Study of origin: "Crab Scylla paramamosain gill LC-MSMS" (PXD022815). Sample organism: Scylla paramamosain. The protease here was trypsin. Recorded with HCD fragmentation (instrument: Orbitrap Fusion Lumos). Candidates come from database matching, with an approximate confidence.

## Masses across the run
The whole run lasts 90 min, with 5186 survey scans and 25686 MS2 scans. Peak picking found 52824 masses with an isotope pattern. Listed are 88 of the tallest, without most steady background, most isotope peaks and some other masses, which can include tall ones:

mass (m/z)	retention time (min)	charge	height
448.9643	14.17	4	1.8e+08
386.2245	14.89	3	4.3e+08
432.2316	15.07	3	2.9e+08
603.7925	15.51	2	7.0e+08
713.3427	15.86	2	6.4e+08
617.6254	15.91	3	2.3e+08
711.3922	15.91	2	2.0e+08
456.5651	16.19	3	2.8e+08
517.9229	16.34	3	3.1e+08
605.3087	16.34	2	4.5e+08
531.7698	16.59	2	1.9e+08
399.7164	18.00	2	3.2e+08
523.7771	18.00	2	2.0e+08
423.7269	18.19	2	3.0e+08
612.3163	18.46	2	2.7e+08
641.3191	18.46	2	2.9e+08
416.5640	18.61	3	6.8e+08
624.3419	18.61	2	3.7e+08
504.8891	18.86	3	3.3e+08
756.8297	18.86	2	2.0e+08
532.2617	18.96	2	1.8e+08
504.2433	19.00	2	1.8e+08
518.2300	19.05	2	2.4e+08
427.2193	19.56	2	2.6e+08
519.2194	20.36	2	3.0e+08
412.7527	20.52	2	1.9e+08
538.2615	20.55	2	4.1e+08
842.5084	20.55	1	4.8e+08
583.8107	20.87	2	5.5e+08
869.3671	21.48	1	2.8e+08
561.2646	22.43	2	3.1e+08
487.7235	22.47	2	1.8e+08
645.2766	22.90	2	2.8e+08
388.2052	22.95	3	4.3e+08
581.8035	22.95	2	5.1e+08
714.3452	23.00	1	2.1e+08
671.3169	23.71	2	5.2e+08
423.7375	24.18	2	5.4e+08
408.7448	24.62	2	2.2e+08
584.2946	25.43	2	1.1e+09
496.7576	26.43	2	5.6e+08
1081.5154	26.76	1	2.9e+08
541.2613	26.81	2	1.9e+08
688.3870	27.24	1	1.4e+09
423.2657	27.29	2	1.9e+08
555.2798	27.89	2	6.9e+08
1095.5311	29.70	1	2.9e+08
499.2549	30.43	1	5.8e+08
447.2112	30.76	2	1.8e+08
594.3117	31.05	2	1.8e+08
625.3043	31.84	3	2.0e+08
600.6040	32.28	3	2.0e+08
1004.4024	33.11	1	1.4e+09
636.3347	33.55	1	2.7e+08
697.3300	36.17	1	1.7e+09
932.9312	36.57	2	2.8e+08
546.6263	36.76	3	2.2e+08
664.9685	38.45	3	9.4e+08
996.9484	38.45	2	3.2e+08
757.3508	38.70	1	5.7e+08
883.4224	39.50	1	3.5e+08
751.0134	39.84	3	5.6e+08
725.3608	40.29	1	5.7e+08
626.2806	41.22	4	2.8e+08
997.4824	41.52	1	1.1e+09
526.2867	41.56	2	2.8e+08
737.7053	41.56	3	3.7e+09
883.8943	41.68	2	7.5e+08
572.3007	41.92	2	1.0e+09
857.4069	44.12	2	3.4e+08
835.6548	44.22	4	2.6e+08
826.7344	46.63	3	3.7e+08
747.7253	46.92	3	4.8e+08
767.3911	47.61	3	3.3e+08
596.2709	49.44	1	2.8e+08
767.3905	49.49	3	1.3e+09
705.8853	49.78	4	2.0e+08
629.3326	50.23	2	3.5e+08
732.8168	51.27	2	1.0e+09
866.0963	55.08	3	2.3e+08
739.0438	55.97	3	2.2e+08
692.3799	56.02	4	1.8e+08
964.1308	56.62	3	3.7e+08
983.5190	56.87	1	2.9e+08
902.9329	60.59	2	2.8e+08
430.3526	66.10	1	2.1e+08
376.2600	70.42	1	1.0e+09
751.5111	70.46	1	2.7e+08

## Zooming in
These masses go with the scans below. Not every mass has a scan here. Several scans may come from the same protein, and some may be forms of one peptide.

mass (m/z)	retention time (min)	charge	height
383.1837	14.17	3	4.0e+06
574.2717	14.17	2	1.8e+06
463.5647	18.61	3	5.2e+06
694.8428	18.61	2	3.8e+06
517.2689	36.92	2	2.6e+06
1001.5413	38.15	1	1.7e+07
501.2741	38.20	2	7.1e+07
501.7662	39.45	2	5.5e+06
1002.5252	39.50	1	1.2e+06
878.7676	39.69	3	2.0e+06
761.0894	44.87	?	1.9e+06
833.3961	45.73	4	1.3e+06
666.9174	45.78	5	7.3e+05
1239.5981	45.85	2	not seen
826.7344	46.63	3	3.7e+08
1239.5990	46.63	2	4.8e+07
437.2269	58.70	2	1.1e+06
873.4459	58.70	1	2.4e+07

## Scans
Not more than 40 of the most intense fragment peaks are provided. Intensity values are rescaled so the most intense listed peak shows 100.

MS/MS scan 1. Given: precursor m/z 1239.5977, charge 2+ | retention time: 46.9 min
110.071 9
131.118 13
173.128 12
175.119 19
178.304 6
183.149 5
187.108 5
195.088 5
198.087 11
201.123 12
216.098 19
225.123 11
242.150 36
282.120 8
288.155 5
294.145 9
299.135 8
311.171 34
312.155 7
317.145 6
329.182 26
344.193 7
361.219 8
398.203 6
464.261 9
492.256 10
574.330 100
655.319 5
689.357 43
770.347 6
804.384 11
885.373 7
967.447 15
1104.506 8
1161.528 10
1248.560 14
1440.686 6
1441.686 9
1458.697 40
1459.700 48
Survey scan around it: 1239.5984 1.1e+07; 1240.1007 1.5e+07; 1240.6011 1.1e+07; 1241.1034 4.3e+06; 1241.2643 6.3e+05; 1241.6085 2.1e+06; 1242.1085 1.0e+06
Candidate: LQSLSQTFDPLSGHYDDGGVSVR, very strong
What each peak is:
| m/z | ion |
|---|---|
| 574.330 | y6 |
| 1459.700 | y14 isotope |
| 689.357 | y7 |
| 1458.697 | y14 |
| 242.150 | b2 |
| 311.171 | b3-H2O |
| 329.182 | b3 |
| 175.119 | y1 |
| 216.098 | QS internal |
| 967.447 | y9 |
| 1248.560 | y12 |
| 173.128 | SL-CO internal |
| 201.123 | SL internal |
| 804.384 | y8 |
| 198.087 | QS-H2O internal |
| 225.123 | b2-NH3 |
| 1161.528 | y11 |
| 492.256 | PLSGH internal |
| 1441.686 | y14-H2O isotope |
| 110.071 | immonium H |
| 282.120 | SGH internal |
| 299.135 | SQT-H2O internal |
| 361.219 | y3 |
| 1104.506 | y10 |
| 344.193 | y3-NH3 |
| 312.155 | b3-NH3 |
| 317.145 | SQT internal |
| 1440.686 | y14-H2O |
| 195.088 | GH internal |
| 655.319 | PLSGHY internal |
| 288.155 | SLS internal |
| 187.108 | VS internal |

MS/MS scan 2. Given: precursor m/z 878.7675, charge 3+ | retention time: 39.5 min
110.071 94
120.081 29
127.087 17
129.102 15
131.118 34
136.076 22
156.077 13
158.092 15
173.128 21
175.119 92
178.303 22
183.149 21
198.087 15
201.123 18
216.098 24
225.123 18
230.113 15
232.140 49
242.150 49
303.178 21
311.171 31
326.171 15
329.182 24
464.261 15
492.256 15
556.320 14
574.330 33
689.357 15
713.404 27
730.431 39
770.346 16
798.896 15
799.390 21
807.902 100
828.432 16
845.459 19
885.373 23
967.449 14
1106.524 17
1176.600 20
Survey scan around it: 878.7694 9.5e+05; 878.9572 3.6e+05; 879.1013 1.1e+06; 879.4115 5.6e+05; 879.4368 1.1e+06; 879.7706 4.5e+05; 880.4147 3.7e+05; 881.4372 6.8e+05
Against scan 1, the neutral mass is about 156.10 Da heavier. Recurring here: that scan's b2, b3 and y1. Moved by the same mass: scan 1's y6 to 730.431 (y7 here), y7 to 845.459 (y8 here).
Candidate: LQSLSQTFDPLSGHYDDGGVSVRR, strong
What each peak is:
| m/z | ion |
|---|---|
| 807.902 | y15^2+ |
| 110.071 | immonium H |
| 175.119 | y1 |
| 242.150 | b2 |
| 730.431 | y7 |
| 311.171 | b3-H2O |
| 120.081 | immonium F |
| 713.404 | y7-NH3 |
| 216.098 | QS internal |
| 329.182 | b3 |
| 136.076 | immonium Y |
| 173.128 | SL-CO internal |
| 799.390 | y15-NH3^2+ |
| 845.459 | y8 |
| 225.123 | b2-NH3 |
| 201.123 | SL internal |
| 1106.524 | y10-NH3 |
| 828.432 | y8-NH3 |
| 198.087 | QS-H2O internal |
| 492.256 | PLSGH internal |
| 798.896 | y15-H2O^2+ |
| 326.171 | DPL internal |
| 158.092 | y1-NH3 |
| 230.113 | QT internal |

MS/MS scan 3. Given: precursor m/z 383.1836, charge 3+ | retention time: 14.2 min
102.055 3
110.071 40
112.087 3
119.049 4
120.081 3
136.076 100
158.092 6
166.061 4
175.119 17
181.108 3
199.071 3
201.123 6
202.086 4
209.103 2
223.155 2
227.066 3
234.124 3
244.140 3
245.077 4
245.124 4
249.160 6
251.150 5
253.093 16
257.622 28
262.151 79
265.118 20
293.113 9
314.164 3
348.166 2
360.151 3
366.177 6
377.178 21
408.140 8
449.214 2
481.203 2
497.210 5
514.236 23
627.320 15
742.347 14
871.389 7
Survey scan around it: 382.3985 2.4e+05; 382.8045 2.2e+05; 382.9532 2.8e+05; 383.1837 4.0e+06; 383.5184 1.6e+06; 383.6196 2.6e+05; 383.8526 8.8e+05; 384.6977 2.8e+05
Candidate: IYEDIHDSR, very strong
What each peak is:
| m/z | ion |
|---|---|
| 136.076 | immonium Y |
| 262.151 | y2 |
| 110.071 | immonium H |
| 257.622 | y4^2+ |
| 514.236 | y4 |
| 377.178 | y3 |
| 265.118 | YE-CO internal |
| 175.119 | y1 |
| 253.093 | HD internal |
| 627.320 | y5 |
| 742.347 | y6 |
| 293.113 | YE internal |
| 408.140 | YED internal |
| 871.389 | y7 |
| 366.177 | DIH internal |
| 158.092 | y1-NH3 |
| 249.160 | a2 |
| 251.150 | IH internal |
| 497.210 | y4-NH3 |
| 245.124 | y2-NH3 |
| 245.077 | ED internal |
| 227.066 | ED-H2O internal |
| 102.055 | immonium E |
| 314.164 | y5^2+ |
| 360.151 | y3-NH3 |
| 244.140 | y2-H2O |
| 112.087 | immonium R-NH3 |
| 223.155 | IH-CO internal |
| 481.203 | DIHD internal |

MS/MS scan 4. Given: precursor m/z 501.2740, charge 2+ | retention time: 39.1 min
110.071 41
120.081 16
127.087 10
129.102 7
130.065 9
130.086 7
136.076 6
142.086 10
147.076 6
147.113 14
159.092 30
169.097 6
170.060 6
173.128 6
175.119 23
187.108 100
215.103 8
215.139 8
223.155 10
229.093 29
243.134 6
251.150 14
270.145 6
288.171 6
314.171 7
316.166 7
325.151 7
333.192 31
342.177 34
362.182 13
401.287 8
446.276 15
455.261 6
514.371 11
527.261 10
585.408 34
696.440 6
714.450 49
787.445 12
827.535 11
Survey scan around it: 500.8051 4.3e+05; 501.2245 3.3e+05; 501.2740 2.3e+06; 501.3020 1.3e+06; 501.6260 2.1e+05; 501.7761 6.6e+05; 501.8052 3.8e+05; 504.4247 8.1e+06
Candidate: DVNNILWK, very strong
What each peak is:
| m/z | ion |
|---|---|
| 187.108 | a2 |
| 342.177 | NNI internal |
| 333.192 | y2 |
| 159.092 | immonium W |
| 446.276 | y3 |
| 147.113 | y1 |
| 787.445 | y6 |
| 215.103 | b2 |
| 130.086 | y1-NH3 |
| 129.102 | y1-H2O |
| 316.166 | y2-NH3 |
| 455.261 | NNIL internal |

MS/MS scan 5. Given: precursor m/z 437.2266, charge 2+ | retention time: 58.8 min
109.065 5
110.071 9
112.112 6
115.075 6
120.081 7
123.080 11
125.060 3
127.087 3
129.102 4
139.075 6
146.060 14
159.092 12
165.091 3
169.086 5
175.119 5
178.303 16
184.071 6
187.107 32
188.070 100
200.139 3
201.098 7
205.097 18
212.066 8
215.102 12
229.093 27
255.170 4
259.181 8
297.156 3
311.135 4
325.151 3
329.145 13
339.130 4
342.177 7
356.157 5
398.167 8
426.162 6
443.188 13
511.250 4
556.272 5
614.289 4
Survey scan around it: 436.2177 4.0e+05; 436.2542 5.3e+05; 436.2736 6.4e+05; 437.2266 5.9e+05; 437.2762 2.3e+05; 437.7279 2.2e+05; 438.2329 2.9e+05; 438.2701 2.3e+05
Candidate: DVNNILW, very strong
What each peak is:
| m/z | ion |
|---|---|
| 187.107 | a2 |
| 205.097 | y1 |
| 443.188 | b4 |
| 329.145 | b3 |
| 215.102 | b2 |
| 159.092 | immonium W |
| 342.177 | NNI internal |
| 426.162 | b4-NH3 |
| 556.272 | b5 |
| 311.135 | b3-H2O |

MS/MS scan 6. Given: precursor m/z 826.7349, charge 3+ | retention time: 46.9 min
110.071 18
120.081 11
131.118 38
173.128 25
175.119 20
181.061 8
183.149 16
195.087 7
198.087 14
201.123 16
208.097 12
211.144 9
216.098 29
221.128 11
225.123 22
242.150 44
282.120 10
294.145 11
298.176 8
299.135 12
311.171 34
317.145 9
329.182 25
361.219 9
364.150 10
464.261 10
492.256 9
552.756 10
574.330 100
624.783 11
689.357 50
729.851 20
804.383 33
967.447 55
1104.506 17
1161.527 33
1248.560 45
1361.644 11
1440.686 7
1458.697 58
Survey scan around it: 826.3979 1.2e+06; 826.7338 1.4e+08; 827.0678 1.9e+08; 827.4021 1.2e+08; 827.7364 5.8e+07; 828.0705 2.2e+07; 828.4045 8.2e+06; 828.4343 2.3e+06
The same neutral mass as scan 1, at another charge and at about the same time. The peaks in common include that scan's y6, y7, y8, y9, y10, y11, y12 and y14.
Candidate: LQSLSQTFDPLSGHYDDGGVSVR, very strong
What each peak is:
| m/z | ion |
|---|---|
| 574.330 | y6 |
| 1458.697 | y14 |
| 967.447 | y9 |
| 689.357 | y7 |
| 1248.560 | y12 |
| 242.150 | b2 |
| 311.171 | b3-H2O |
| 1161.527 | y11 |
| 804.383 | y8 |
| 216.098 | QS internal |
| 329.182 | b3 |
| 173.128 | SL-CO internal |
| 225.123 | b2-NH3 |
| 729.851 | y14^2+ |
| 175.119 | y1 |
| 110.071 | immonium H |
| 1104.506 | y10 |
| 183.149 | PL-CO internal |
| 201.123 | SL internal |
| 198.087 | QS-H2O internal |
| 299.135 | SQT-H2O internal |
| 624.783 | y12^2+ |
| 1361.644 | y13 |
| 120.081 | immonium F |
| 282.120 | SGH internal |
| 552.756 | y10^2+ |
| 364.150 | TFD internal |
| 492.256 | PLSGH internal |
| 361.219 | y3 |
| 317.145 | SQT internal |
| 211.144 | PL internal |
| 298.176 | PLS internal |
| 195.087 | GH internal |
| 1440.686 | y14-H2O |

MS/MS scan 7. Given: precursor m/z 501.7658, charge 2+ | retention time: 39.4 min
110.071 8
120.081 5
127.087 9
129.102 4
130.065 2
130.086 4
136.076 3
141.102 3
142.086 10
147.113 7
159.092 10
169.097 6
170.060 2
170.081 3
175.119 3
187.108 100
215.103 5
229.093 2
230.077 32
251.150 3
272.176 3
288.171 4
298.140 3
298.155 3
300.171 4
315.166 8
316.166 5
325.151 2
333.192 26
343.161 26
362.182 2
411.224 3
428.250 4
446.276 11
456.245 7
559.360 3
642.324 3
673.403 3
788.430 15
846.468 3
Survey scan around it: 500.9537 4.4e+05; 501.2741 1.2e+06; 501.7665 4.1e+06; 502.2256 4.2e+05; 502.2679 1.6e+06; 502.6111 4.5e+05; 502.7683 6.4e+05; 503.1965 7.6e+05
Against scan 4, this peptide measures about 0.98 Da heavier. Recurring here: that scan's b2, y1, y2 and y3. Moved by the same mass: scan 4's y6 to 788.430.
Candidate: DVN[Deamidated]NILWK, strong
What each peak is:
| m/z | ion |
|---|---|
| 187.108 | a2 |
| 230.077 | N[Deamidated]N internal |
| 333.192 | y2 |
| 343.161 | N[Deamidated]NI internal |
| 788.430 | y6 |
| 446.276 | y3 |
| 159.092 | immonium W |
| 147.113 | y1 |
| 456.245 | N[Deamidated]NIL internal |
| 316.166 | y2-NH3 |
| 215.103 | b2 |
| 129.102 | y1-H2O |
| 130.086 | y1-NH3 |
| 300.171 | LW internal |
| 559.360 | y4 |
| 673.403 | y5 |
| 272.176 | LW-CO internal |

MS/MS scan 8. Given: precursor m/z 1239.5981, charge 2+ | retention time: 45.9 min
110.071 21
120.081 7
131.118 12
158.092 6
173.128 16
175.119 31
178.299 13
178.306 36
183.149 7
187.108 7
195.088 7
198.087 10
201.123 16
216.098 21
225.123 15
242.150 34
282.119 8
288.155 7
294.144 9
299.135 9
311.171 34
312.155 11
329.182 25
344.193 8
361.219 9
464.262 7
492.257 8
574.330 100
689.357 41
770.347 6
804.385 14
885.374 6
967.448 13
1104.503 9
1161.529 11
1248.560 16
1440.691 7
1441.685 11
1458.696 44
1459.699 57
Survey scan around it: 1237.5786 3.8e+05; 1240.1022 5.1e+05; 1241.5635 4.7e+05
Same precursor as scan 1. Recurring here: that scan's y6, y7, y8, y9, y10, y11, y12 and y14.
Candidate: LQSLSQTFDPLSGHYDDGGVSVR, very strong
What each peak is:
| m/z | ion |
|---|---|
| 574.330 | y6 |
| 1459.699 | y14 isotope |
| 1458.696 | y14 |
| 689.357 | y7 |
| 311.171 | b3-H2O |
| 242.150 | b2 |
| 175.119 | y1 |
| 329.182 | b3 |
| 216.098 | QS internal |
| 110.071 | immonium H |
| 1248.560 | y12 |
| 201.123 | SL internal |
| 173.128 | SL-CO internal |
| 225.123 | b2-NH3 |
| 804.385 | y8 |
| 967.448 | y9 |
| 1161.529 | y11 |
| 312.155 | b3-NH3 |
| 1441.685 | y14-H2O isotope |
| 198.087 | QS-H2O internal |
| 361.219 | y3 |
| 1104.503 | y10 |
| 344.193 | y3-NH3 |
| 492.257 | PLSGH internal |
| 282.119 | SGH internal |
| 195.088 | GH internal |
| 120.081 | immonium F |
| 1440.691 | y14-H2O |
| 187.108 | VS internal |
| 288.155 | SLS internal |
| 158.092 | y1-NH3 |

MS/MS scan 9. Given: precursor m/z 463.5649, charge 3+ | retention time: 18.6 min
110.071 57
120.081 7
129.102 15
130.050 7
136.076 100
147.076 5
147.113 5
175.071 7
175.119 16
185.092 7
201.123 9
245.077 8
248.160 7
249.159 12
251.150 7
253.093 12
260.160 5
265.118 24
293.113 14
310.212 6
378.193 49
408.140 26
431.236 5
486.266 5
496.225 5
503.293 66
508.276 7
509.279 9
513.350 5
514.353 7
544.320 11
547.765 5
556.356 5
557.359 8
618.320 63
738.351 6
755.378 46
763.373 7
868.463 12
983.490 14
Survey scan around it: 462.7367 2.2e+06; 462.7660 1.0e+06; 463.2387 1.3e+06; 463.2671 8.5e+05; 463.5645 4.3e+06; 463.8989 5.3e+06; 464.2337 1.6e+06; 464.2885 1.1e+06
Compared with scan 3, the neutral mass is about 241.14 Da heavier. Moved by the same mass, divided by the ion's charge: scan 3's y2 to 503.293 (y4 here), y3 to 618.320 (y5 here), y4 to 755.378 (y6 here), y4^2+ to 378.193 (y6^2+ here), y5 to 868.463 (y7 here).
Candidate: IYEDIHDSRLQ, very strong
What each peak is:
| m/z | ion |
|---|---|
| 136.076 | immonium Y |
| 503.293 | y4 |
| 618.320 | y5 |
| 110.071 | immonium H |
| 378.193 | y6^2+ |
| 755.378 | y6 |
| 408.140 | YED internal |
| 265.118 | YE-CO internal |
| 293.113 | YE internal |
| 983.490 | y8 |
| 249.159 | a2 |
| 868.463 | y7 |
| 253.093 | HD internal |
| 245.077 | ED internal |
| 251.150 | IH internal |
| 130.050 | y1-NH3 |
| 738.351 | y6-NH3 |
| 260.160 | y2 |
| 147.076 | y1 |
| 496.225 | HDSR internal |
| 547.765 | y9-H2O^2+ |
| 486.266 | y4-NH3 |

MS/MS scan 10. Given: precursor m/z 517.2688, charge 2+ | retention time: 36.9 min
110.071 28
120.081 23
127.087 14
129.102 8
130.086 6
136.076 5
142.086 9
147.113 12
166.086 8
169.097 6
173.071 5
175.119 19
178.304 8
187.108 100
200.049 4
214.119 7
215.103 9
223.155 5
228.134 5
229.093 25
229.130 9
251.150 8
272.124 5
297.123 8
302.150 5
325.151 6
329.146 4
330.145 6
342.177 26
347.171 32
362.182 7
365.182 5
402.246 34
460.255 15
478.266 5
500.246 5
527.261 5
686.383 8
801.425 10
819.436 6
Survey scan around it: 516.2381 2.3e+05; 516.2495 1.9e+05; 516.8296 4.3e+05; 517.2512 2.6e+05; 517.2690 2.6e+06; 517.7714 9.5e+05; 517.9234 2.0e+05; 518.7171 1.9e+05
Compared with scan 4, the neutral mass is about 31.99 Da heavier. Recurring here: that scan's b2 and y1. Shifted by that mass: scan 4's y2 to 365.182, y3 to 478.266, y6 to 819.436.
Candidate: DVNNILW[Dioxidation]K, moderate
What each peak is:
| m/z | ion |
|---|---|
| 187.108 | a2 |
| 347.171 | y2-H2O |
| 342.177 | NNI internal |
| 460.255 | y3-H2O |
| 147.113 | y1 |
| 215.103 | b2 |
| 129.102 | y1-H2O |
| 130.086 | y1-NH3 |
| 819.436 | y6 |
| 478.266 | y3 |
| 365.182 | y2 |
| 329.146 | b3 |

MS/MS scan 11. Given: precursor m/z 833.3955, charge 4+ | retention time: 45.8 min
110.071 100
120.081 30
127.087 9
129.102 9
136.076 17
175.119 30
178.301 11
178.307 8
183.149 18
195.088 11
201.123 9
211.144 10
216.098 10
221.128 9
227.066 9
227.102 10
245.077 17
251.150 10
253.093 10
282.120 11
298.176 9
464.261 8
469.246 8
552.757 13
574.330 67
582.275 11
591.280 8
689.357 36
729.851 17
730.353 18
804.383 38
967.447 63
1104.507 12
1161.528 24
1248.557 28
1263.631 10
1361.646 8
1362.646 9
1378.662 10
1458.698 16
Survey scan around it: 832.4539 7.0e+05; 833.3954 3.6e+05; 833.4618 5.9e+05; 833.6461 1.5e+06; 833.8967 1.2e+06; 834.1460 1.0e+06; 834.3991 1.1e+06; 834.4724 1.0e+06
Against scan 6, the neutral mass is about 852.37 Da heavier. Recurring here: that scan's y9, y10, y10^2+, y11, y12, y13, y14 and y14^2+.
Candidate: EDIHDSRLQSLSQTFDPLSGHYDDGGVSVR, strong
What each peak is:
| m/z | ion |
|---|---|
| 110.071 | immonium H |
| 574.330 | y6 |
| 967.447 | y9 |
| 804.383 | y8 |
| 689.357 | y7 |
| 175.119 | y1 |
| 120.081 | immonium F |
| 1248.557 | y12 |
| 1161.528 | y11 |
| 183.149 | PL-CO internal |
| 730.353 | y14^2+ isotope |
| 729.851 | y14^2+ |
| 136.076 | immonium Y |
| 245.077 | b2 |
| 1458.698 | y14 |
| 552.757 | y10^2+ |
| 1104.507 | y10 |
| 195.088 | GH internal |
| 282.120 | SGH internal |
| 582.275 | b10-H2O^2+ |
| 216.098 | QS internal |
| 251.150 | IH internal |
| 253.093 | HD internal |
| 211.144 | PL internal |
| 298.176 | PLS internal |
| 201.123 | SL internal |
| 1362.646 | y13 isotope |
| 227.066 | b2-H2O |
| 591.280 | b10^2+ |
| 1361.646 | y13 |

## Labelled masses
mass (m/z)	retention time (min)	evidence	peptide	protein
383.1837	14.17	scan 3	IYEDIHDSR	Tyrosinase copper-binding domain-containing protein (A0AAW0T520)
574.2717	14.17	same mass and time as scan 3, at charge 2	IYEDIHDSR	Tyrosinase copper-binding domain-containing protein (A0AAW0T520)
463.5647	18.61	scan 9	IYEDIHDSRLQ	Tyrosinase copper-binding domain-containing protein (A0AAW0T520)
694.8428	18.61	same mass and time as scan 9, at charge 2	IYEDIHDSRLQ	Tyrosinase copper-binding domain-containing protein (A0AAW0T520)
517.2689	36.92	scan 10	DVNNILW[Dioxidation]K (uncertain)	Tyrosinase copper-binding domain-containing protein (A0AAW0T520), if the peptide is right
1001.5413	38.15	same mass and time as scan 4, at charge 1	DVNNILWK	Tyrosinase copper-binding domain-containing protein (A0AAW0T520)
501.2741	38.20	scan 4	DVNNILWK	Tyrosinase copper-binding domain-containing protein (A0AAW0T520)
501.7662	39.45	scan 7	DVN[Deamidated]NILWK	Tyrosinase copper-binding domain-containing protein (A0AAW0T520)
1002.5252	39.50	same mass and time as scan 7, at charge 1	DVN[Deamidated]NILWK	Tyrosinase copper-binding domain-containing protein (A0AAW0T520)
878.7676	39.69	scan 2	LQSLSQTFDPLSGHYDDGGVSVRR	Tyrosinase copper-binding domain-containing protein (A0AAW0T520)
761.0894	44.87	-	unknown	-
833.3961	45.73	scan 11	EDIHDSRLQSLSQTFDPLSGHYDDGGVSVR	Tyrosinase copper-binding domain-containing protein (A0AAW0T520)
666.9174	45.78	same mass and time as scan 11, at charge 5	EDIHDSRLQSLSQTFDPLSGHYDDGGVSVR	Tyrosinase copper-binding domain-containing protein (A0AAW0T520)
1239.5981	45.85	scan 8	LQSLSQTFDPLSGHYDDGGVSVR	Tyrosinase copper-binding domain-containing protein (A0AAW0T520)
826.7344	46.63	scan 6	LQSLSQTFDPLSGHYDDGGVSVR	Tyrosinase copper-binding domain-containing protein (A0AAW0T520)
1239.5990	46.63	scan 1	LQSLSQTFDPLSGHYDDGGVSVR	Tyrosinase copper-binding domain-containing protein (A0AAW0T520)
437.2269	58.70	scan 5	DVNNILW	Tyrosinase copper-binding domain-containing protein (A0AAW0T520)
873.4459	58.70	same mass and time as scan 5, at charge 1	DVNNILW	Tyrosinase copper-binding domain-containing protein (A0AAW0T520)

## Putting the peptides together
- Scans 1, 2, 3, 4, 5, 6, 7, 8, 9 and 11: 7 peptides of Tyrosinase copper-binding domain-containing protein (O3P69_015327, A0AAW0T520). These scans cover residues 31-71 of its 668 residues. Scan 10 may belong here too.